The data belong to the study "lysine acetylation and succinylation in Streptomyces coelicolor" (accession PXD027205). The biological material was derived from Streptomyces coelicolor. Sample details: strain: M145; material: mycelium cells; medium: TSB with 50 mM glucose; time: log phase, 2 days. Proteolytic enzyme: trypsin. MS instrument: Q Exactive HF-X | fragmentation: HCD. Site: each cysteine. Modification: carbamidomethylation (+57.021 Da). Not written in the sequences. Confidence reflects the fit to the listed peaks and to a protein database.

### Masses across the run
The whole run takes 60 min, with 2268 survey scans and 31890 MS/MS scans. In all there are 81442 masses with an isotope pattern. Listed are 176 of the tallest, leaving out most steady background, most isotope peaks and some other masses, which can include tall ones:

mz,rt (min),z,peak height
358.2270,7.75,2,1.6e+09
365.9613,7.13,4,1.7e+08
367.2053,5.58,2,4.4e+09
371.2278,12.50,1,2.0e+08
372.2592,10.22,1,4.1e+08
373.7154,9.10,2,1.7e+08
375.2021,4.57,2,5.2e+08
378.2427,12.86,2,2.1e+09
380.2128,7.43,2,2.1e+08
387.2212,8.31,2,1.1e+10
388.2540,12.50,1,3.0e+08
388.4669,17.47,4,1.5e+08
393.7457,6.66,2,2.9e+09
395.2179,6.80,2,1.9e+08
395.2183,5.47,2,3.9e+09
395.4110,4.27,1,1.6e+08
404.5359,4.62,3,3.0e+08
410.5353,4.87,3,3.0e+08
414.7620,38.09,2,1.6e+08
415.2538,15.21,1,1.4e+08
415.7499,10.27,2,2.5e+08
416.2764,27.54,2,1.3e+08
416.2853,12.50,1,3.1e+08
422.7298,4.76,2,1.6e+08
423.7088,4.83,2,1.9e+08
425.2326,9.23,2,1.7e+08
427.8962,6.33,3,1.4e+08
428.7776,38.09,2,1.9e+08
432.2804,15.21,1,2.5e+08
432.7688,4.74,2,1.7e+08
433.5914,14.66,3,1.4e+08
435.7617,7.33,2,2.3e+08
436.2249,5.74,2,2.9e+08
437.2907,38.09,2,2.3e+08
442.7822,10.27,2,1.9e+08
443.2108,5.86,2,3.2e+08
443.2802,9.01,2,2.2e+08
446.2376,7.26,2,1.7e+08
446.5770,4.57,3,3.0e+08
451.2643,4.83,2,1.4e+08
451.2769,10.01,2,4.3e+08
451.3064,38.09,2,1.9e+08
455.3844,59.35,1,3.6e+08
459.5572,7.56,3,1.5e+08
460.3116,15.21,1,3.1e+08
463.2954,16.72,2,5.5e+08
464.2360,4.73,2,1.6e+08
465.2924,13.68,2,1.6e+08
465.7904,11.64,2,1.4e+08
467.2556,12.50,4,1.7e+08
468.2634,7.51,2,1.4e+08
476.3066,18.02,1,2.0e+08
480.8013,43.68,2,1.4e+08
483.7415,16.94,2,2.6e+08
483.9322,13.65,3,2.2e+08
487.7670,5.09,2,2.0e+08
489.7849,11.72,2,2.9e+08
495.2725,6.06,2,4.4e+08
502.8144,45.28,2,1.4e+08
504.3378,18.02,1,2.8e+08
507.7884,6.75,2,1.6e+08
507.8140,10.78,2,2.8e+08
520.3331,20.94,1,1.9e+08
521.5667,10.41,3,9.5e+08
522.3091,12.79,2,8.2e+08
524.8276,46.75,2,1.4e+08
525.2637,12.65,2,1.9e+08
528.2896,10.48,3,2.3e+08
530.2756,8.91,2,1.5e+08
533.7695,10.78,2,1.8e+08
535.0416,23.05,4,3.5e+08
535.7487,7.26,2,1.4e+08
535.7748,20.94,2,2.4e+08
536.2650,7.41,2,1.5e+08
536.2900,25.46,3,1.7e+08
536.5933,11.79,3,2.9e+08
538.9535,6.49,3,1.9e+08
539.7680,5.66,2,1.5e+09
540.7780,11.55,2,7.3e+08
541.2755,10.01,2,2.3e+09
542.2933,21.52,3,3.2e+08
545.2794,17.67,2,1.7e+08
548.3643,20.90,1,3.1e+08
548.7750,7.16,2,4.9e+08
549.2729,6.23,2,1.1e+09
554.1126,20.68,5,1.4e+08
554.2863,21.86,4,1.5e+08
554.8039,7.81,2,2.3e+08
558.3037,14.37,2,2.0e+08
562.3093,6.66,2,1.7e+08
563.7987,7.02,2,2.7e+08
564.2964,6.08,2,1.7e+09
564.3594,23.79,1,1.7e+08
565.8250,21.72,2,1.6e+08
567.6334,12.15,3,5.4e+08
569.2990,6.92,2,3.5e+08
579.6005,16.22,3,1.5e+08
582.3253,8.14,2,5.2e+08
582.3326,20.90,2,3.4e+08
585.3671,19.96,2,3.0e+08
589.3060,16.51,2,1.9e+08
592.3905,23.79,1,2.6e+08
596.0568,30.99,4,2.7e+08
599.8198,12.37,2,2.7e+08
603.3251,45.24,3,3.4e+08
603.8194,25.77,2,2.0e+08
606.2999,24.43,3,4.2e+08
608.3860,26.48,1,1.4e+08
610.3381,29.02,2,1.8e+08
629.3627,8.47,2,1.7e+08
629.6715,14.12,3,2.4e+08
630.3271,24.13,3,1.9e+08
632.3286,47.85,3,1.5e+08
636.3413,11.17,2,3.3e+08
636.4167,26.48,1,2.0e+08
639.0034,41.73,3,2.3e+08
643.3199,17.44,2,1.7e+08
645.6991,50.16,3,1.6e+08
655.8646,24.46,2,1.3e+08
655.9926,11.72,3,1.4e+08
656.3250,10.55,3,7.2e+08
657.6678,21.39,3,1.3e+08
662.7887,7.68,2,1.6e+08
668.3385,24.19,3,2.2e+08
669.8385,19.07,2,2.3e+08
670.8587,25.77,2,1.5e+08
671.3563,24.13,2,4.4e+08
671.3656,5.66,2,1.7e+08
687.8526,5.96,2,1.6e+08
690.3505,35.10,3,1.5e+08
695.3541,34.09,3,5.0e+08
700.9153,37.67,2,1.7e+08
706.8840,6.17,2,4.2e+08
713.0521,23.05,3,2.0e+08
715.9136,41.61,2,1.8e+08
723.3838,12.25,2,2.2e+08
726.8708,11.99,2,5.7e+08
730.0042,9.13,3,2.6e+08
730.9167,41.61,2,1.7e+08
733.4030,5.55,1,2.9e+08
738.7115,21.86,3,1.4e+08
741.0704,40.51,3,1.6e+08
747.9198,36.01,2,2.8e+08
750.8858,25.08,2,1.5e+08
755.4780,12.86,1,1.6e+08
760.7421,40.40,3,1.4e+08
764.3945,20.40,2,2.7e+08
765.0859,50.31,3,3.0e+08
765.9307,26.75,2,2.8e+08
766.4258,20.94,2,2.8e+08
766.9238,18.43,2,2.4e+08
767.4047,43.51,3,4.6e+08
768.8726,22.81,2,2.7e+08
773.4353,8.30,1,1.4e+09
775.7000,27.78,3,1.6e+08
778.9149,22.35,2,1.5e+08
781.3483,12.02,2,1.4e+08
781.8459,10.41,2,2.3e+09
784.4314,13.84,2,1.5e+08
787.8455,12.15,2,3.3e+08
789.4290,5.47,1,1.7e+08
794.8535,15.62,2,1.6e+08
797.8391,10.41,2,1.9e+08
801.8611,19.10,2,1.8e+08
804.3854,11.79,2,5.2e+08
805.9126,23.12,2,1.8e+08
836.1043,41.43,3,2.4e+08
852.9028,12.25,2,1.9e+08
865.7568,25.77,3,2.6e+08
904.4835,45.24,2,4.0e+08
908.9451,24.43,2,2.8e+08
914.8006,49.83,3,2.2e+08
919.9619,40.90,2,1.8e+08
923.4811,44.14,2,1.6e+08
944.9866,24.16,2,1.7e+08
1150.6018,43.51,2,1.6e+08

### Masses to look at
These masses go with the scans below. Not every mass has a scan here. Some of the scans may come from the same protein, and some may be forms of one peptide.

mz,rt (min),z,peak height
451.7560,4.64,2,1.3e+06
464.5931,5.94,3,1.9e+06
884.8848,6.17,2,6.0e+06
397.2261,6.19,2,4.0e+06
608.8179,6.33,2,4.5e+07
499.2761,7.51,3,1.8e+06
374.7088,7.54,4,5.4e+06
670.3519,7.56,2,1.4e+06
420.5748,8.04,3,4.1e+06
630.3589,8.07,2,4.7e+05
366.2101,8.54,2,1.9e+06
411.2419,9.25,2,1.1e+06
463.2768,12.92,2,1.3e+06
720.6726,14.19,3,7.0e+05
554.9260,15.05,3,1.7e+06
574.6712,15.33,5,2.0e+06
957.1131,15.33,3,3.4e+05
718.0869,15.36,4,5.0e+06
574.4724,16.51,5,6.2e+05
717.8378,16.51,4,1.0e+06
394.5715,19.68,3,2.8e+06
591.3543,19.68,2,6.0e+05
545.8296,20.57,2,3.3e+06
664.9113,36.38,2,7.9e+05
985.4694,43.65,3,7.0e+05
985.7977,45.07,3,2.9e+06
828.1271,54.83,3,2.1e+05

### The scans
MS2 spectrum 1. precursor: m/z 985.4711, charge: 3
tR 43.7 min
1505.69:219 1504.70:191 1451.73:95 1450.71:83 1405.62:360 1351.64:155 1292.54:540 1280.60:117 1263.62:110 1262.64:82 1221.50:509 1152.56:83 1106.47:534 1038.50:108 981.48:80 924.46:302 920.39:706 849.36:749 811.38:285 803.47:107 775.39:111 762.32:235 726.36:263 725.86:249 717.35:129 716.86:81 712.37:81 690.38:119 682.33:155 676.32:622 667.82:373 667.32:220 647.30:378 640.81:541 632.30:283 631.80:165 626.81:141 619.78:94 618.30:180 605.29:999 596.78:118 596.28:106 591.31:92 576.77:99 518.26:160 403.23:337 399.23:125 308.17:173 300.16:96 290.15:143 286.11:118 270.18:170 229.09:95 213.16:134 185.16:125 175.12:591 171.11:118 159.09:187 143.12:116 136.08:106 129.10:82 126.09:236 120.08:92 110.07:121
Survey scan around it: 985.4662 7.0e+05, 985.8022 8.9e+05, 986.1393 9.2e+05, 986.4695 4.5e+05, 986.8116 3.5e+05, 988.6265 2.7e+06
What each peak is: 175.12 y1 +R; 290.15 y2 +D; 403.23 y3 +L; 518.26 y4 +D; 647.30 y5 +E; 762.32 y6 +D; 849.36 y7 +S; 920.39 y8 +A; 1106.47 y9 +W; 1221.50 y10 +D; 1292.54 y11 +A; 1405.62 y12 +L; 1504.70 y13 +V; 308.17 b2 +K[+42.0106]H; 682.33 b5 +CTL; 811.38 b6 +E; 924.46 b7 +L; 981.48 b8 +G; 1038.50 b9 +G; 1152.56 b10 +N; 576.77 b10^2; 605.29 b11^2 +G; 1280.60 b12 +A; 640.81 b12^2; 1351.64 b13 +A; 676.32 b13^2; 1450.71 b14 +V; 725.86 b14^2; 775.39 b15^2 +V; 596.28 b11-18^2; 596.78 b11-17^2; 631.80 b12-18^2; 632.30 b12-17^2; 667.32 b13-18^2; 667.82 b13-17^2; 716.86 b14-18^2; 717.35 b14-17^2; 143.12 a1; 171.11 LG internal; 185.16 VL-28 internal; 213.16 VL internal; 229.09 GGN internal; 270.18 AVV internal; 286.11 GGNG internal; 300.16 ELG internal; 110.07 immonium H; 126.09 immonium K(ac)-17; 159.09 immonium W; 726.36 b14^2 13C; 1505.69 y13 13C
Possible sequences:
1. K[+42.0106]HCTLELGGNGAAVVLADWASDEDLDR, probability 0.98
From: Aldehyde dehydrogenase (SCO5679, Q9KYT6)

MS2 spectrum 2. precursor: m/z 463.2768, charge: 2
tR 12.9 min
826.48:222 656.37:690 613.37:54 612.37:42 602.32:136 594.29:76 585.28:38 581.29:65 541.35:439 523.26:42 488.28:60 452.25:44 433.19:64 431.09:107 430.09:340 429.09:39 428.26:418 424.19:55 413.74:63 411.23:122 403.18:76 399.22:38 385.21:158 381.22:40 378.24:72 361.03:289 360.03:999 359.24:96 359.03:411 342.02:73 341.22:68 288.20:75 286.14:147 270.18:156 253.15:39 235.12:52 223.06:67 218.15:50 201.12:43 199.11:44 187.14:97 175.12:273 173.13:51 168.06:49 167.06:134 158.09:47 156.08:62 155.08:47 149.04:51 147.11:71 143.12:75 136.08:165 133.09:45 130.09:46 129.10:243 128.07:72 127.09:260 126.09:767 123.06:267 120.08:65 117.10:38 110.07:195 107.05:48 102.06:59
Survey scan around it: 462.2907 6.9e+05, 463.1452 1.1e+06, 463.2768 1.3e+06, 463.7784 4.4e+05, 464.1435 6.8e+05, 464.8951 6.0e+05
What each peak is: 175.12 y1 +R; 428.26 y4 +PGV; 541.35 y5 +L; 656.37 y6 +D; 826.48 y7 +K[+42.0106]; 413.74 y7^2; 270.18 b2 +VK[+42.0106]; 385.21 b3 +D; 158.09 y1-17; 411.23 y4-17; 253.15 b2-17; 399.22 K[+42.0106]DL internal; 126.09 immonium K(ac)-17; 143.12 immonium K(ac)
Possible sequences:
1. VK[+42.0106]DLPGVR, probability 0.85
From: Small ribosomal subunit protein uS12 (rpsL, P0A4A3)

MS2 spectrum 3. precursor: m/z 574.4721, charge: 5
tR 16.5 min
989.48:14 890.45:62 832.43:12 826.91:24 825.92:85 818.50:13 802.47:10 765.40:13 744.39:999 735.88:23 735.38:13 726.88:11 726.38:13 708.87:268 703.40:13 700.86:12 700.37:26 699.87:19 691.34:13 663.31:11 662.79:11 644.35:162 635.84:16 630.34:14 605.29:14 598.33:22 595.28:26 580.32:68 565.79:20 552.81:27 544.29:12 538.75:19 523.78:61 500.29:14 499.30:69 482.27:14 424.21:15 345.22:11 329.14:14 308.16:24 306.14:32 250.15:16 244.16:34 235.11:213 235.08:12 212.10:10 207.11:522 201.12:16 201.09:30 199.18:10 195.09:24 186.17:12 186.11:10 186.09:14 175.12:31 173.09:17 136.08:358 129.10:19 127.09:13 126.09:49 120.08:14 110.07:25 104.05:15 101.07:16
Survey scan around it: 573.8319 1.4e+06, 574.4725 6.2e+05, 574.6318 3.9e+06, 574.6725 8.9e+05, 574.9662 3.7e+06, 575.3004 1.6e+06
What each peak is: 175.12 y1 +R; 538.75 y8^2; 595.28 y9^2 +L; 195.09 b2 +GH; 212.10 b4^2 +VE; 424.21 b8^2; 605.29 b11^2 +FTN; 662.79 b12^2 +D; 101.07 immonium Q; 110.07 immonium H; 120.08 immonium F; 126.09 immonium K(ac)-17; 136.08 immonium Y
Possible sequences:
1. GHVETVHSFTNDQNLLDNYHK[+42.0106]SDR, probability 0.90
From: Glyceraldehyde-3-phosphate dehydrogenase (gap2, Q9FC43)

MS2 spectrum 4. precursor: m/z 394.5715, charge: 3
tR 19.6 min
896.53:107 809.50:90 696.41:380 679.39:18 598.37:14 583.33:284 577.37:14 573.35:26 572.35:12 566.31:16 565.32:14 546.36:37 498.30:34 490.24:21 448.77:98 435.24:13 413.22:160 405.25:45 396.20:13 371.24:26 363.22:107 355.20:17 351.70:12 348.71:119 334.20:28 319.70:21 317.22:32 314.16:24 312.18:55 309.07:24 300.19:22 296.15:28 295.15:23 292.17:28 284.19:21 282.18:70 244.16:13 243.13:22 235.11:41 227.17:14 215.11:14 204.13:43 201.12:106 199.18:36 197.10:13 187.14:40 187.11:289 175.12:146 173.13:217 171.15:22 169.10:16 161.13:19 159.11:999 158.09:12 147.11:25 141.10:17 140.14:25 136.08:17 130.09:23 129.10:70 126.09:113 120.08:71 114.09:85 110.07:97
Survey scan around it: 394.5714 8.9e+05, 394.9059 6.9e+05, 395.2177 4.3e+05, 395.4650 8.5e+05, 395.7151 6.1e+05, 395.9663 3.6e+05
What each peak is: 175.12 y1 +R; 312.18 y2 +H; 413.22 y3 +T; 583.33 y4 +K[+42.0106]; 292.17 y4^2; 696.41 y5 +L; 348.71 y5^2; 809.50 y6 +I; 405.25 y6^2; 896.53 y7 +S; 448.77 y7^2; 498.30 y8^2 +V; 187.11 b2 +SV; 158.09 y1-17; 295.15 y2-17; 396.20 y3-17; 565.32 y4-18; 679.39 y5-17; 169.10 b2-18; 355.20 b4-18; 159.11 a2; 173.13 SI-28 internal; 199.18 IL-28 internal; 201.12 SI internal; 227.17 IL internal; 282.18 VSI-18 internal; 284.19 LK[+42.0106] internal; 300.19 VSI internal; 110.07 immonium H; 126.09 immonium K(ac)-17
Possible sequences:
1. SVVSILK[+42.0106]THR, probability 0.99
From: Glyceraldehyde-3-phosphate dehydrogenase (gap2, Q9FC43)

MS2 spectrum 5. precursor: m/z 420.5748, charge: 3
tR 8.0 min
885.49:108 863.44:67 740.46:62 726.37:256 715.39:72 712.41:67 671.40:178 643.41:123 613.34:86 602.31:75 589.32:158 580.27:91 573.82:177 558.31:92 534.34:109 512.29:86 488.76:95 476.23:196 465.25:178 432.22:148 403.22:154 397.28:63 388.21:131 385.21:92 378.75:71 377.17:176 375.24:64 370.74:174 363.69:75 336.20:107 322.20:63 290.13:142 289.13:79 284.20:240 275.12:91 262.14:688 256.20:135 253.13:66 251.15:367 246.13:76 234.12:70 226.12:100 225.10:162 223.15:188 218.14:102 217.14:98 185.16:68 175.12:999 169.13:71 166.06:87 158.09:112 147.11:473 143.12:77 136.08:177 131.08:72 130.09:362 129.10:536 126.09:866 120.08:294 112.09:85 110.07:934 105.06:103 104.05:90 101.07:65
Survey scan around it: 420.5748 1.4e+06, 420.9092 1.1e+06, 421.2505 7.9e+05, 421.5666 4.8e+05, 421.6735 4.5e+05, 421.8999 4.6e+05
What each peak is: 147.11 y1 +K; 262.14 y2 +D; 377.17 y3 +D; 476.23 y4 +V; 589.32 y5 +L; 726.37 y6 +H; 363.69 y6^2; 863.44 y7 +H; 432.22 y7^2; 488.76 y8^2 +L; 573.82 y9^2 +K[+42.0106]; 284.20 b2 +LK[+42.0106]; 397.28 b3 +L; 534.34 b4 +H; 671.40 b5 +H; 336.20 b5^2; 129.10 y1-18; 130.09 y1-17; 256.20 a2; 388.21 LHH internal; 465.25 HLVD internal; 558.31 K[+42.0106]LHH internal; 110.07 immonium H; 126.09 immonium K(ac)-17; 143.12 immonium K(ac)
Possible sequences:
1. LK[+42.0106]LHHLVDDK, probability 0.99
From: DNA-directed RNA polymerase subunit beta (rpoB, Q9L0L0)

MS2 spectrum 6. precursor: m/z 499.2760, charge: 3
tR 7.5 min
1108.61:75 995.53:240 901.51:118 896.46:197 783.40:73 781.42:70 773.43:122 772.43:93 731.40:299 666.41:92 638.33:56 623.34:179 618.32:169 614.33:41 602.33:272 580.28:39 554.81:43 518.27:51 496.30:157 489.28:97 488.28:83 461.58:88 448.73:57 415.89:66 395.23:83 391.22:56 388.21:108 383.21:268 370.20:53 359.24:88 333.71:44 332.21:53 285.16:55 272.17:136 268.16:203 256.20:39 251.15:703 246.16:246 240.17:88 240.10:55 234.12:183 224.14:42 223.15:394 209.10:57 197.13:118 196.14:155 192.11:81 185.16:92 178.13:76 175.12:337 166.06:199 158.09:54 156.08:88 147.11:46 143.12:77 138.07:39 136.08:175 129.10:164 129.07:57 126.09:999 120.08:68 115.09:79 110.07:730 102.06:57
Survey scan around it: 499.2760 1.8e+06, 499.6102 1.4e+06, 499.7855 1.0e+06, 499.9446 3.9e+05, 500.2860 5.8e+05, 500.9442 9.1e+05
What each peak is: 175.12 y1 +R; 246.16 y2 +A; 383.21 y3 +H; 192.11 y3^2; 496.30 y4 +L; 666.41 y5 +K[+42.0106]; 333.71 y5^2; 781.42 y6 +D; 391.22 y6^2; 896.46 y7 +D; 448.73 y7^2; 995.53 y8 +V; 1108.61 y9 +L; 554.81 y9^2; 623.34 y10^2 +H; 415.89 y10^3; 461.58 y11^3 +H; 251.15 b2 +LH; 388.21 b3 +H; 158.09 y1-17; 614.33 y10-18^2; 370.20 b3-18; 223.15 a2; 209.10 HA internal; 110.07 immonium H; 126.09 immonium K(ac)-17; 143.12 immonium K(ac)
Possible sequences:
1. LHHLVDDK[+42.0106]LHAR, probability 0.99
From: DNA-directed RNA polymerase subunit beta (rpoB, Q9L0L0)

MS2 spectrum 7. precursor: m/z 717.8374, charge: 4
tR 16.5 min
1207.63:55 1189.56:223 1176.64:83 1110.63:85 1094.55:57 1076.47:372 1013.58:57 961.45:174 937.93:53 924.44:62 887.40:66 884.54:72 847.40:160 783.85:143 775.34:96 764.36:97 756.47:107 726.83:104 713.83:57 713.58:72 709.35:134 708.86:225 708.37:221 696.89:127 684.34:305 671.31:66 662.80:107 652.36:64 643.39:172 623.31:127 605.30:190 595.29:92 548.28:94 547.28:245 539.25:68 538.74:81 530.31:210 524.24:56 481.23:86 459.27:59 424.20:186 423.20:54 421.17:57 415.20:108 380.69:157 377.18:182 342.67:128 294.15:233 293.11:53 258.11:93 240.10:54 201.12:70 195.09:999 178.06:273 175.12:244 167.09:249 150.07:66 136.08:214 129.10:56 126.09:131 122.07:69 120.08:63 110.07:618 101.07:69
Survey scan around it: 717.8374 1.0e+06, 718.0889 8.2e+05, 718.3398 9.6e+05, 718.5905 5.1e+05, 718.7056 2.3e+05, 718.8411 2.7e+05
Same neutral mass as scan 3, at another charge and at about the same time. Recurring here: scan 3's b2, b8^2, b12^2, y1, y8^2 and y9^2.
What each peak is: 175.12 y1 +R; 377.18 y3 +SD; 547.28 y4 +K[+42.0106]; 684.34 y5 +H; 342.67 y5^2; 961.45 y7 +NY; 481.23 y7^2; 1076.47 y8 +D; 538.74 y8^2; 1189.56 y9 +L; 595.29 y9^2; 887.40 y14^2; 937.93 y15^2 +T; 195.09 b2 +GH; 294.15 b3 +V; 423.20 b4 +E; 524.24 b5 +T; 623.31 b6 +V; 380.69 b7^2 +H; 847.40 b8 +S; 424.20 b8^2; 662.80 b12^2; 726.83 b13^2 +Q; 783.85 b14^2 +N; 764.36 y12-17^2; 605.30 b6-18; 415.20 b8-18^2; 775.34 b14-17^2; 167.09 a2; 713.58 precursor-17^4; 201.12 TV internal; 101.07 immonium Q; 110.07 immonium H; 120.08 immonium F; 126.09 immonium K(ac)-17; 136.08 immonium Y; 713.83 precursor-17^4 13C
Possible sequences:
1. GHVETVHSFTNDQNLLDNYHK[+42.0106]SDR, probability 0.99
From: Glyceraldehyde-3-phosphate dehydrogenase (gap2, Q9FC43)

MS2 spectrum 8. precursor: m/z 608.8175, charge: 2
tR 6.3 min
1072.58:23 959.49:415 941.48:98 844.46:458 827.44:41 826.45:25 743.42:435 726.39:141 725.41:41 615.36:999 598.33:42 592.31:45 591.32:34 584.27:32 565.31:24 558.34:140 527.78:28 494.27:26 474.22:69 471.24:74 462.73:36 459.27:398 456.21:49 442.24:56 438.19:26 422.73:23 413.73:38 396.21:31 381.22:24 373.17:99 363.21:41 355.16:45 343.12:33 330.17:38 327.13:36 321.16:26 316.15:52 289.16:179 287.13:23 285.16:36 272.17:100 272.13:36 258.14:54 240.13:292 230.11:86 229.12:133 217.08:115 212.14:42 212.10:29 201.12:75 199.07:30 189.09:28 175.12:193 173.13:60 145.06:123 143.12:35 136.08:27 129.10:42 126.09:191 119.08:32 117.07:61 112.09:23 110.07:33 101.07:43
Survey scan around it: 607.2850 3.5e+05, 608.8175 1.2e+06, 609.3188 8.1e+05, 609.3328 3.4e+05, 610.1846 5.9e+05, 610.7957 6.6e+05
What each peak is: 175.12 y1 +R; 289.16 y2 +N; 459.27 y3 +K[+42.0106]; 558.34 y4 +V; 615.36 y5 +G; 743.42 y6 +Q; 844.46 y7 +T; 422.73 y7^2; 959.49 y8 +D; 1072.58 y9 +L; 145.06 b2 +GS; 258.14 b3 +L; 373.17 b4 +D; 474.22 b5 +T; 272.13 y2-17; 442.24 y3-17; 598.33 y5-17; 726.39 y6-17; 826.45 y7-18; 827.44 y7-17; 413.73 y7-18^2; 941.48 y8-18; 471.24 y8-18^2; 527.78 y9-18^2; 240.13 b3-18; 355.16 b4-18; 456.21 b5-18; 584.27 b6-18; 117.07 a2; 173.13 SL-28 internal; 189.09 DT-28 internal; 199.07 DT-18 internal; 201.12 SL internal; 212.10 TQ-18 internal; 217.08 DT internal; 229.12 LD internal; 230.11 TQ internal; 285.16 K[+42.0106]N internal; 287.13 TQG internal; 316.15 SLD internal; 330.17 LDT internal; 101.07 immonium Q; 112.09 immonium R-17; 126.09 immonium K(ac)-17; 143.12 immonium K(ac)
Possible sequences:
1. GSLDTQGVK[+42.0106]NR, probability 0.99
From: Small ribosomal subunit protein uS12 (rpsL, P0A4A3)

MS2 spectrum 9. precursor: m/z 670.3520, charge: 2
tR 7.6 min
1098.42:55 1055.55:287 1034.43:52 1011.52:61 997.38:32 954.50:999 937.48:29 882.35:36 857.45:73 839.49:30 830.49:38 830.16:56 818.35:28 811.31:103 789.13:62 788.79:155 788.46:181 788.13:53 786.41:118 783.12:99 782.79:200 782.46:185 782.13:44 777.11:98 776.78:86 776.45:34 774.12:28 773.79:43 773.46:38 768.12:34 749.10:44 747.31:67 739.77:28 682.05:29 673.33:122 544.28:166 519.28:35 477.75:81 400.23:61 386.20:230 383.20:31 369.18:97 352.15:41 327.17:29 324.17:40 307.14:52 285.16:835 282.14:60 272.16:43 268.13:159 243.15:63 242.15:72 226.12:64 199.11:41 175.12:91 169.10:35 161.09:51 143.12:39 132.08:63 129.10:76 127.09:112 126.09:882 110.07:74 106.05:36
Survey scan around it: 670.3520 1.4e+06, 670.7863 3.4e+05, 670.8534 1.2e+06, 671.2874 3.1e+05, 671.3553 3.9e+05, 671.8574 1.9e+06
What each peak is: 175.12 y1 +R; 400.23 y3 +PQ; 544.28 y5 +GS; 673.33 y6 +E; 786.41 y7 +L; 857.45 y8 +A; 954.50 y9 +P; 477.75 y9^2; 1055.55 y10 +T; 285.16 b2 +NK[+42.0106]; 386.20 b3 +T; 937.48 y9-17; 268.13 b2-17; 369.18 b3-17; 169.10 PA internal; 199.11 TP internal; 226.12 PQ internal; 272.16 K[+42.0106]T internal; 126.09 immonium K(ac)-17; 143.12 immonium K(ac)
Possible sequences:
1. NK[+42.0106]TPALEGSPQR, probability 0.99
From: Small ribosomal subunit protein uS12 (rpsL, P0A4A3)

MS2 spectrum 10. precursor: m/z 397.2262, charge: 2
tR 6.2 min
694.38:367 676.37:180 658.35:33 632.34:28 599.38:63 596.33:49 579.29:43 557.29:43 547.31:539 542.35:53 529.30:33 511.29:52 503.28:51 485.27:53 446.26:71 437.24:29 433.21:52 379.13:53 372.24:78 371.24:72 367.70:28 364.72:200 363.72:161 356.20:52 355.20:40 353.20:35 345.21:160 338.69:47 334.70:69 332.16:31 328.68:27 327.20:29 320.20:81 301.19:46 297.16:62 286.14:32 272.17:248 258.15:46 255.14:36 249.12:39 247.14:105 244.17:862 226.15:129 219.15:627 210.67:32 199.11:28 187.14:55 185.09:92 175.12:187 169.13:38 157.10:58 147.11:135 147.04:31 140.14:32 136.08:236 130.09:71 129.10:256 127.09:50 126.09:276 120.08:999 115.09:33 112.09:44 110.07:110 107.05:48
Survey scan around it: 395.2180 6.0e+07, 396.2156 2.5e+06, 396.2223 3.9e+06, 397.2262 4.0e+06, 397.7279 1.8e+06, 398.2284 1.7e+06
What each peak is: 147.11 y1 +K; 244.17 y2 +P; 345.21 y3 +T; 446.26 y4 +T; 547.31 y5 +T; 694.38 y6 +F; 247.14 b2 +VF; 129.10 y1-18; 130.09 y1-17; 226.15 y2-18; 327.20 y3-18; 529.30 y5-18; 676.37 y6-18; 338.69 y6-18^2; 219.15 a2; 199.11 TP internal; 249.12 FT internal; 120.08 immonium F
Possible sequences:
1. VFTTTPK, probability 0.99
From: Small ribosomal subunit protein uS12 (rpsL, P0A4A3)

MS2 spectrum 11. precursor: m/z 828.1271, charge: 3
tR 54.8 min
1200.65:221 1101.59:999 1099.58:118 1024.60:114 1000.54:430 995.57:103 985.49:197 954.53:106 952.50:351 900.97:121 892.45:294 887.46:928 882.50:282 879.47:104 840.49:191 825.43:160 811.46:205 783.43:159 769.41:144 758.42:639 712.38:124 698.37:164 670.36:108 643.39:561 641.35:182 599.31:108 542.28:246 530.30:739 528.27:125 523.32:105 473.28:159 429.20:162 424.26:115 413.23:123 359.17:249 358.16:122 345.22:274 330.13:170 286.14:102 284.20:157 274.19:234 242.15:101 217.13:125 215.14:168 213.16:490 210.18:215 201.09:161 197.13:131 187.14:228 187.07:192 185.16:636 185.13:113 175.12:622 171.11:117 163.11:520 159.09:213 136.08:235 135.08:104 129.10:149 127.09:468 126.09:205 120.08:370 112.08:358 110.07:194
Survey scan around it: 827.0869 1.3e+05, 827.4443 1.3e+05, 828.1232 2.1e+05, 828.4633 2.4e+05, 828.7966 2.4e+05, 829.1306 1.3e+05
What each peak is: 952.50 y8; 1099.58 y9 +F; 840.49 b8; 1024.60 b10 +IA; 129.10 y1-18; 217.13 a2; 110.07 immonium H; 120.08 immonium F; 126.09 immonium K(ac)-17
Possible sequences:
1. FPK[+42.0106]GVVLGIAPFNFPLNLCAHK via the M+1 peak, probability 0.45
From: Aldehyde dehydrogenase (SCO5679, Q9KYT6), if the peptide is right

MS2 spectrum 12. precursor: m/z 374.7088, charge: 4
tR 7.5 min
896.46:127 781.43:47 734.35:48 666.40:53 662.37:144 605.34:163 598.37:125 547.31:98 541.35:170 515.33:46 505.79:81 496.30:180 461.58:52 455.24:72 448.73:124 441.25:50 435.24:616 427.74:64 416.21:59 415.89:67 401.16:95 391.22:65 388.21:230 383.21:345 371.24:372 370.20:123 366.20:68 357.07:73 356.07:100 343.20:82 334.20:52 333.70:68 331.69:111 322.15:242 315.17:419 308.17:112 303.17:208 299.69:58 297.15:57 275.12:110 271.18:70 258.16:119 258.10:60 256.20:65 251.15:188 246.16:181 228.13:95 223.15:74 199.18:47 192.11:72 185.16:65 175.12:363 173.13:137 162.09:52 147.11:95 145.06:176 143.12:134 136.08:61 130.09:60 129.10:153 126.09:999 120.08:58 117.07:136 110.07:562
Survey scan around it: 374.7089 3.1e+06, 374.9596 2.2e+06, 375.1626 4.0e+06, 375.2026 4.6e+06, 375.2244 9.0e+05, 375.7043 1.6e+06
Same neutral mass as scan 6, in a different charge state and at about the same time. The peaks in common include that scan's y5, y5^2, y6, y6^2, y7, y7^2, y10^3 and y11^3.
What each peak is: 175.12 y1 +R; 246.16 y2 +A; 383.21 y3 +H; 192.11 y3^2; 496.30 y4 +L; 666.40 y5 +K[+42.0106]; 333.70 y5^2; 781.43 y6 +D; 391.22 y6^2; 896.46 y7 +D; 448.73 y7^2; 415.89 y10^3 +HLV; 461.58 y11^3 +H; 251.15 b2 +LH; 388.21 b3 +H; 370.20 b3-18; 223.15 a2; 401.16 DDK[+42.0106] internal; 110.07 immonium H; 126.09 immonium K(ac)-17; 143.12 immonium K(ac)
Possible sequences:
1. LHHLVDDK[+42.0106]LHAR, probability 0.99
From: DNA-directed RNA polymerase subunit beta (rpoB, Q9L0L0)

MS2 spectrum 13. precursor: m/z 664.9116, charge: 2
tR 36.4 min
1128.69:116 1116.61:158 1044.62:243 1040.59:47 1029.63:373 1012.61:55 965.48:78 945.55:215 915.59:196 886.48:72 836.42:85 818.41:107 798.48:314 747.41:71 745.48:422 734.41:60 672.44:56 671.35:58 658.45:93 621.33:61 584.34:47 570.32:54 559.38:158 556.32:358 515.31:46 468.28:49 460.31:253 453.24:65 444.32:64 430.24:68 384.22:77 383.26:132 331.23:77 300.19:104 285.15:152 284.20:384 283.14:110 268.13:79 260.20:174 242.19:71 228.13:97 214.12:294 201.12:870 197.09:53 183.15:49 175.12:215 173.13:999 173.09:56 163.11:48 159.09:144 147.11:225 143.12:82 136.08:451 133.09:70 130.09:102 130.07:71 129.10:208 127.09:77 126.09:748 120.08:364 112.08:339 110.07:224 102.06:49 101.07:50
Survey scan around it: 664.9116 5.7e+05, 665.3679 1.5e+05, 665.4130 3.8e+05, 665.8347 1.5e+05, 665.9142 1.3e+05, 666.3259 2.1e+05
What each peak is: 147.11 y1 +K; 260.20 y2 +L; 460.31 y4 +SI; 559.38 y5 +V; 658.45 y6 +V; 745.48 y7 +S; 915.59 y8 +K[+42.0106]; 1029.63 y9 +N; 515.31 y9^2; 1128.69 y10 +V; 201.12 b2 +SL; 300.19 b3 +V; 584.34 b5 +NK[+42.0106]; 129.10 y1-18; 130.09 y1-17; 242.19 y2-18; 1012.61 y9-17; 173.13 a2; 384.22 VNK[+42.0106] internal; 126.09 immonium K(ac)-17; 143.12 immonium K(ac)
Possible sequences:
1. SLVNK[+42.0106]SVVSILK, probability 0.99
From: Glyceraldehyde-3-phosphate dehydrogenase (gap2, Q9FC43)

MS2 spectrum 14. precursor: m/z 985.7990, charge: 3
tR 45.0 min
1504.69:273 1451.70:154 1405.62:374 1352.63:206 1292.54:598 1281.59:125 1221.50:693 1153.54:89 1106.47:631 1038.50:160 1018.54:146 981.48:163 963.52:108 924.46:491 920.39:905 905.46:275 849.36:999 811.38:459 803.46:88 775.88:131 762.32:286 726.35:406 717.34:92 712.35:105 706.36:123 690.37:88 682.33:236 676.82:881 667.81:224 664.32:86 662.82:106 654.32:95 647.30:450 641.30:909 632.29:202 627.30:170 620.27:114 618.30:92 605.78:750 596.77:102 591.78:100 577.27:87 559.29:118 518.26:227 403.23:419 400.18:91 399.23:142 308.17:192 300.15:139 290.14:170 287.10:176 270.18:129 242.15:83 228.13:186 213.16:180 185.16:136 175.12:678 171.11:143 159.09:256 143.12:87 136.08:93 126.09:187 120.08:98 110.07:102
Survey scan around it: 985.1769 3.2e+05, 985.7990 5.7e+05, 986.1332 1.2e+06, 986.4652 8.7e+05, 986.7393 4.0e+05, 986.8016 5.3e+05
Relative to scan 1, this peptide measures about 0.98 Da heavier. The peaks in common include scan 1's y6, y7, y8, y9, y10, y11, y12 and y13. Shifted by that mass, divided by the ion's charge: that scan's b10 to 1153.54, b10^2 to 577.27, b11^2 to 605.78, b12 to 1281.59, b12^2 to 641.30.
What each peak is: 175.12 y1 +R; 290.14 y2 +D; 403.23 y3 +L; 518.26 y4 +D; 647.30 y5 +E; 762.32 y6 +D; 849.36 y7 +S; 920.39 y8 +A; 1106.47 y9 +W; 1221.50 y10 +D; 1292.54 y11 +A; 1405.62 y12 +L; 1504.69 y13 +V; 1153.54 b10; 577.27 b10^2; 605.78 b11^2 +G; 1281.59 b12 +A; 641.30 b12^2; 1352.63 b13 +A; 676.82 b13^2; 1451.70 b14 +V; 726.35 b14^2; 775.88 b15^2 +V; 596.77 b11-18^2; 632.29 b12-18^2; 667.81 b13-18^2; 717.34 b14-18^2; 143.12 LG-28 internal; 171.11 LG internal; 185.16 VL-28 internal; 213.16 VL internal; 228.13 LGG internal; 242.15 AAV internal; 270.18 AVV internal; 300.15 ELG internal; 399.23 VLAD internal; 110.07 immonium H; 159.09 immonium W
Possible sequences:
1. [+43.0058]-KHCTLELGGNGAAVVLADWASDEDLDR, probability 0.60
2. K[+43.0058]HCTLELGGNGAAVVLADWASDEDLDR, probability 0.25
Positional isomers that this scan does not fully resolve.
From: Aldehyde dehydrogenase (SCO5679, Q9KYT6), if the peptide is right

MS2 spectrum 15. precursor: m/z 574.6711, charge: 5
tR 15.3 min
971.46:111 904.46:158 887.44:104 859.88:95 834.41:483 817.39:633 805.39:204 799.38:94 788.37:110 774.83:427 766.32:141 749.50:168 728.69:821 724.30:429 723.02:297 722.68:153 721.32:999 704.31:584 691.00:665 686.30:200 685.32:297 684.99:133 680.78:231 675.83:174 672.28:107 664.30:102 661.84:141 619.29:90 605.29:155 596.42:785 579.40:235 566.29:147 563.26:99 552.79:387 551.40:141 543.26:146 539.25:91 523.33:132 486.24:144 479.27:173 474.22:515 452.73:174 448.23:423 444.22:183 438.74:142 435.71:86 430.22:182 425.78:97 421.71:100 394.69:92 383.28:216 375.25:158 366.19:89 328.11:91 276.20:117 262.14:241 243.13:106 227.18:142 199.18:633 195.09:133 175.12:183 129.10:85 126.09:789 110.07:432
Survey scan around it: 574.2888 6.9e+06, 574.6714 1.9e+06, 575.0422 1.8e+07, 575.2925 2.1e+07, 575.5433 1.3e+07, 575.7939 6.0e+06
What each peak is: -
Possible sequences: unidentified

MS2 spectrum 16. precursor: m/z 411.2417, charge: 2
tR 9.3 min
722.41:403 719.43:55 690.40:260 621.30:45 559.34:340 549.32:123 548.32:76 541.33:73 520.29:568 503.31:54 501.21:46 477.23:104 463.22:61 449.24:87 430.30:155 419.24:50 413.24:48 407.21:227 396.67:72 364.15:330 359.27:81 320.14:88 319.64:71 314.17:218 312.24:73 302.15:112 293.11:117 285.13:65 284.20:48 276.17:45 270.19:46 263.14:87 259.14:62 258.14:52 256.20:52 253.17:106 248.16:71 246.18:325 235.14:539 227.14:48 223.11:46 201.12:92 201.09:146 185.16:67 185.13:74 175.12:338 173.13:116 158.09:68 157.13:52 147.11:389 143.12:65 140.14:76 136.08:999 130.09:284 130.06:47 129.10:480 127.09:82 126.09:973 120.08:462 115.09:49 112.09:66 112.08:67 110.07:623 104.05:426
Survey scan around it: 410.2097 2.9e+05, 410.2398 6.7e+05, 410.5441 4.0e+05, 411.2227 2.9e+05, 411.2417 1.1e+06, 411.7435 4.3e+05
What each peak is: 147.11 y1 +K; 246.18 y2 +V; 359.27 y3 +I; 430.30 y4 +A; 559.34 y5 +E; 722.41 y6 +Y; 263.14 b2 +VY; 463.22 b4 +EA; 129.10 y1-18; 130.09 y1-17; 541.33 y5-18; 235.14 a2; 284.20 AIV internal; 314.17 EAI internal; 364.15 YEA internal; 413.24 EAIV internal; 477.23 YEAI internal; 136.08 immonium Y
Possible sequences:
1. VYEAIVK, probability 0.99
From: DNA-directed RNA polymerase subunit beta (rpoB, Q9L0L0)

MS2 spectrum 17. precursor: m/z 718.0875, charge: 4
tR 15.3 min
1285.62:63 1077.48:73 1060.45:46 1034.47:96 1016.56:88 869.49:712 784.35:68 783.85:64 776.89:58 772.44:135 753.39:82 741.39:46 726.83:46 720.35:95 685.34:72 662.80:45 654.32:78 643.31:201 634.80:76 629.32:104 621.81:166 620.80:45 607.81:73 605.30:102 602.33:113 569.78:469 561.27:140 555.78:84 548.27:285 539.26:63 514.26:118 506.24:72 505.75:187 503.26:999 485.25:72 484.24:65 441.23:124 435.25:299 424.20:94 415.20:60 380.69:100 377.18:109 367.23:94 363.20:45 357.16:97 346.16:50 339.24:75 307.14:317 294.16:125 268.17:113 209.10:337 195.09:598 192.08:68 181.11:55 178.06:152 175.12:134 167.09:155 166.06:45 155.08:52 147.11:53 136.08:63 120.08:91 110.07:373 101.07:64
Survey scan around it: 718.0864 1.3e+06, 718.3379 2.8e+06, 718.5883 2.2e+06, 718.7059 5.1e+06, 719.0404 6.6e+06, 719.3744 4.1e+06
Compared with scan 3, the neutral mass is about 1.00 Da heavier. The peaks in common include that scan's b2, b8^2, b12^2 and y1.
What each peak is: 175.12 y1 +R; 377.18 y3 +SD; 548.27 y4 +K[+43.0058]; 685.34 y5 +H; 1077.48 y8 +DNY; 195.09 b2 +GH; 294.16 b3 +V; 380.69 b7^2; 424.20 b8^2 +S; 662.80 b12^2; 726.83 b13^2 +Q; 783.85 b14^2 +N; 1060.45 y8-17; 1285.62 y10-18; 643.31 y10-18^2; 605.30 b6-18; 415.20 b8-18^2; 539.26 b10-18^2; 167.09 a2; 101.07 immonium Q; 110.07 immonium H; 120.08 immonium F; 136.08 immonium Y; 784.35 b14^2 13C
Possible sequences:
1. GHVETVHSFTNDQNLLDNYHK[+43.0058]SDR, probability 0.90
From: Glyceraldehyde-3-phosphate dehydrogenase (gap2, Q9FC43)

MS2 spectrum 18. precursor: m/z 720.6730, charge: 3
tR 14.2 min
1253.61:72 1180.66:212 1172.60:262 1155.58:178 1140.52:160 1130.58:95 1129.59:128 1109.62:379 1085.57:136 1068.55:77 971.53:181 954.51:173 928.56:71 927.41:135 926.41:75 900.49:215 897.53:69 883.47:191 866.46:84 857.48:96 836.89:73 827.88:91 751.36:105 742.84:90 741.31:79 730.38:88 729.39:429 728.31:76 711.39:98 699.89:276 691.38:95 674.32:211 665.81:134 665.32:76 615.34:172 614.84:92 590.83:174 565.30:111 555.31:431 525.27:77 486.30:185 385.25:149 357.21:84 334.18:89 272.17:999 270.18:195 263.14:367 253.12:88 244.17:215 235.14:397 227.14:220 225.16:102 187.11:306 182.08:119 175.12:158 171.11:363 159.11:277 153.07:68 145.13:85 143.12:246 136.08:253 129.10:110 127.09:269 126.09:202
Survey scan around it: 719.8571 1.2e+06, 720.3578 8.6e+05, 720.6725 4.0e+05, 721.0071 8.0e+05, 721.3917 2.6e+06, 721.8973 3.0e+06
What each peak is: -
Possible sequences: no reliable match

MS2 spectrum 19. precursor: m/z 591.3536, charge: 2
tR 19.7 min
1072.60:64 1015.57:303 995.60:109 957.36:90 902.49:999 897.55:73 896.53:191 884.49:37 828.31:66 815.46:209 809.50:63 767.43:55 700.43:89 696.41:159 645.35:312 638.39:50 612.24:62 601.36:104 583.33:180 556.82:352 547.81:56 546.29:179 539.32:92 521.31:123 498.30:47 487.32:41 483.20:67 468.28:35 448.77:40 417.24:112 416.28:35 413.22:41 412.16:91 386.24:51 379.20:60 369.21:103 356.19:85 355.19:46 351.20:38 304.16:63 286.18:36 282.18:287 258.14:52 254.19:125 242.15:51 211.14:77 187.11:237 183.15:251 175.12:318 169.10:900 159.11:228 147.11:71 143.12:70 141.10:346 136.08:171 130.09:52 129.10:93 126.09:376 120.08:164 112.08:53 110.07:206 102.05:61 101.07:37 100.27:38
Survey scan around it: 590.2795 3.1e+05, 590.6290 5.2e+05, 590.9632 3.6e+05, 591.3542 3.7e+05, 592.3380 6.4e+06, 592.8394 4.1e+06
The same neutral mass as scan 4, at another charge and at about the same time. Shared peaks include scan 4's y1, y3, y4, y5, y6, y7, y7^2 and y8^2.
What each peak is: 175.12 y1 +R; 413.22 y3 +TH; 583.33 y4 +K[+42.0106]; 696.41 y5 +L; 809.50 y6 +I; 896.53 y7 +S; 448.77 y7^2; 995.60 y8 +V; 498.30 y8^2; 187.11 b2 +SV; 286.18 b3 +V; 539.32 y9-17^2; 169.10 b2-18; 355.19 b4-18; 468.28 b5-18; 159.11 a2; 110.07 immonium H; 126.09 immonium K(ac)-17; 143.12 immonium K(ac)
Possible sequences:
1. SVVSILK[+42.0106]THR, probability 0.99
From: Glyceraldehyde-3-phosphate dehydrogenase (gap2, Q9FC43)

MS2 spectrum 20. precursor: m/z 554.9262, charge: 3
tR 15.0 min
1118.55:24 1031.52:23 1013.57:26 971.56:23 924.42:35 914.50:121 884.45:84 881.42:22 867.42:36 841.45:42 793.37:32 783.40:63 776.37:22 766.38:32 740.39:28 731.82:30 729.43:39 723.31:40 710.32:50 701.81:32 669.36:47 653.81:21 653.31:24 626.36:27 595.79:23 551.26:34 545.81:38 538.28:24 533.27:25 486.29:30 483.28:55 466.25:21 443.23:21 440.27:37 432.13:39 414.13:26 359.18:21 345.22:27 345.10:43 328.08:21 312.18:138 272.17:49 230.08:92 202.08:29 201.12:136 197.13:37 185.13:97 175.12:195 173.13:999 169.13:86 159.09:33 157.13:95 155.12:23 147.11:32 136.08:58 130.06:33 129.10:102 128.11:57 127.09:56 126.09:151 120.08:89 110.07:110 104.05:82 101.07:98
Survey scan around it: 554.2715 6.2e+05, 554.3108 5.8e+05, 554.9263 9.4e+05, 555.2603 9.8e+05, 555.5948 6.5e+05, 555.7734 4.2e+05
What each peak is: 175.12 y1 +R; 312.18 y2 +H; 483.28 y3 +K[+43.0058]; 669.36 y4 +W; 783.40 y5 +N; 884.45 y6 +T; 1031.52 y7 +F; 1118.55 y8 +S; 731.82 y11^2 +NDD; 201.12 b2 +TV; 466.25 y3-17; 766.38 y5-17; 867.42 y6-17; 551.26 y8-17^2; 723.31 y11-17^2; 173.13 a2; 202.08 ND-28 internal; 230.08 ND internal; 345.10 NDD internal; 432.13 NDDS internal; 110.07 immonium H; 120.08 immonium F; 159.09 immonium W
Possible sequences:
1. TVNDDSFTNWK[+43.0058]HR, probability 0.90
From: Glyceraldehyde-3-phosphate dehydrogenase (gap2, Q9FC43)

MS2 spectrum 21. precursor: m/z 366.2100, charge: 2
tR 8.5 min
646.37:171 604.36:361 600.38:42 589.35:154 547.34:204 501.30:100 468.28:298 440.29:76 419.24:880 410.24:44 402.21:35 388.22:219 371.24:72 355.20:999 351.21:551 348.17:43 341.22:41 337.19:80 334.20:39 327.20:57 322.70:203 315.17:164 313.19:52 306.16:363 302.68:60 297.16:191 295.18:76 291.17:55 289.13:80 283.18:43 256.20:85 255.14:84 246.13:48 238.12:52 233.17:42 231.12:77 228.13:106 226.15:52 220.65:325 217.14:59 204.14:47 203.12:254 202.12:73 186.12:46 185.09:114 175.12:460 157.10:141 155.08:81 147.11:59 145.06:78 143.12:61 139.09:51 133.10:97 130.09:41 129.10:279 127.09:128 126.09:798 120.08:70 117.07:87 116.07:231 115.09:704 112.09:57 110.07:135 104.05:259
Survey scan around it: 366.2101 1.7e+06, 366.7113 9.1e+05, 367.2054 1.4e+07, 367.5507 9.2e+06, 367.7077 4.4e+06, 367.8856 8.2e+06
What each peak is: 147.11 y1 +K; 204.14 y2 +G; 291.17 y3 +S; 388.22 y4 +P; 501.30 y5 +L; 600.38 y6 +V; 231.12 b2 +MV; 129.10 y1-18; 130.09 y1-17; 186.12 y2-18; 203.12 a2; 104.05 immonium M
Possible sequences:
1. MVLPSGK, probability 0.90
From: DNA-directed RNA polymerase subunit beta (rpoB, Q9L0L0)

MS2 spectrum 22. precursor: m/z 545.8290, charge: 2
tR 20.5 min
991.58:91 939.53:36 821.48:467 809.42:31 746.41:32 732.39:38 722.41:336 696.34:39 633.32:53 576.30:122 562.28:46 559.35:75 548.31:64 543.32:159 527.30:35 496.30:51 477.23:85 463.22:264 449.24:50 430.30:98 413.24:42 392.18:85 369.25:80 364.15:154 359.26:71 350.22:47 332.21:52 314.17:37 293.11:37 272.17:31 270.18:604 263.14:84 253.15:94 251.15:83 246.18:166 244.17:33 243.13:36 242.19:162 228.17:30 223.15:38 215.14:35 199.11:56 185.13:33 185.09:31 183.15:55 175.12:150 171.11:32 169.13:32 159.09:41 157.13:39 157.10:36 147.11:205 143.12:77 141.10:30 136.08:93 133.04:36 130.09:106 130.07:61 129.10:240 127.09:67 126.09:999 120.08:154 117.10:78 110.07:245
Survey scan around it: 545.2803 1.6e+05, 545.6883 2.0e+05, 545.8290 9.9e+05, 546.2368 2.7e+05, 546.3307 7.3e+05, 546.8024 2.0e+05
Against scan 16, the neutral mass is about 269.17 Da heavier. Recurring here: scan 16's y1, y2, y3, y4, y5 and y6. Shifted by that mass: that scan's b4 to 732.39 (b6 here).
What each peak is: 147.11 y1 +K; 246.18 y2 +V; 359.26 y3 +I; 430.30 y4 +A; 559.35 y5 +E; 722.41 y6 +Y; 821.48 y7 +V; 991.58 y8 +K[+42.0106]; 496.30 y8^2; 270.18 b2 +VK[+42.0106]; 369.25 b3 +V; 732.39 b6 +YEA; 129.10 y1-18; 130.09 y1-17; 228.17 y2-18; 253.15 b2-17; 242.19 a2; 314.17 EAI internal; 364.15 YEA internal; 392.18 VYE internal; 413.24 EAIV internal; 463.22 VYEA internal; 477.23 YEAI internal; 562.28 K[+42.0106]VYE internal; 126.09 immonium K(ac)-17; 136.08 immonium Y; 143.12 immonium K(ac)
Possible sequences:
1. VK[+42.0106]VYEAIVK, probability 0.99
From: DNA-directed RNA polymerase subunit beta (rpoB, Q9L0L0)

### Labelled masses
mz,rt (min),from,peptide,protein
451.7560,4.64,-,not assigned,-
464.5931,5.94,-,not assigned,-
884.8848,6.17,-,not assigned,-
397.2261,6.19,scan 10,VFTTTPK,rpsL
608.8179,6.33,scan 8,GSLDTQGVK[+42.0106]NR,rpsL
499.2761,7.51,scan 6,LHHLVDDK[+42.0106]LHAR,rpoB
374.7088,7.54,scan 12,LHHLVDDK[+42.0106]LHAR,rpoB
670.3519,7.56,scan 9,NK[+42.0106]TPALEGSPQR,rpsL
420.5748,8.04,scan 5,LK[+42.0106]LHHLVDDK,rpoB
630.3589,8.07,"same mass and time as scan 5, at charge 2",LK[+42.0106]LHHLVDDK,rpoB
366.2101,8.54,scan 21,MVLPSGK,rpoB
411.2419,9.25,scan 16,VYEAIVK,rpoB
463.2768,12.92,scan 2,VK[+42.0106]DLPGVR,rpsL
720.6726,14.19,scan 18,not assigned,-
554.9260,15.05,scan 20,TVNDDSFTNWK[+43.0058]HR,gap2
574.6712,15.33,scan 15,not assigned,-
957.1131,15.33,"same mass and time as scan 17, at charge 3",GHVETVHSFTNDQNLLDNYHK[+43.0058]SDR,gap2
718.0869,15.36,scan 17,GHVETVHSFTNDQNLLDNYHK[+43.0058]SDR,gap2
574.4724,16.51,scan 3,GHVETVHSFTNDQNLLDNYHK[+42.0106]SDR,gap2
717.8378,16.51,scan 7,GHVETVHSFTNDQNLLDNYHK[+42.0106]SDR,gap2
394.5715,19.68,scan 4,SVVSILK[+42.0106]THR,gap2
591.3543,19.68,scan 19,SVVSILK[+42.0106]THR,gap2
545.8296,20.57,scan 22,VK[+42.0106]VYEAIVK,rpoB
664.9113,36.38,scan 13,SLVNK[+42.0106]SVVSILK,gap2
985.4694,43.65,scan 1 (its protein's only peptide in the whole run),K[+42.0106]HCTLELGGNGAAVVLADWASDEDLDR,Aldehyde dehydrogenase (Q9KYT6) (rests on one peptide)
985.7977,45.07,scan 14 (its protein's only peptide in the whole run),[+43.0058]-KHCTLELGGNGAAVVLADWASDEDLDR (uncertain),"Aldehyde dehydrogenase (Q9KYT6), if the peptide is right (rests on one peptide)"
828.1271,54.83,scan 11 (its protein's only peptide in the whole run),FPK[+42.0106]GVVLGIAPFNFPLNLCAHK via the M+1 peak (only a guess),"Aldehyde dehydrogenase (Q9KYT6), if the peptide is right (rests on one peptide)"

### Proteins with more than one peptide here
- Scans 2, 8, 9 and 10: 4 peptides of Small ribosomal subunit protein uS12 (rpsL, P0A4A3). These scans cover residues 19-30, 37-43, 87-94 and 100-110 of its 123 residues.
- Scans 3, 4, 7, 13, 17, 19 and 20: 4 peptides of Glyceraldehyde-3-phosphate dehydrogenase (gap2, Q9FC43). These scans cover residues 2-14, 42-56 and 310-333 of its 481 residues.
- Scans 5, 6, 12, 16, 21 and 22: 5 peptides of DNA-directed RNA polymerase subunit beta (rpoB, Q9L0L0). These scans cover residues 986-992, 1016-1029 and 1085-1093 of its 1161 residues.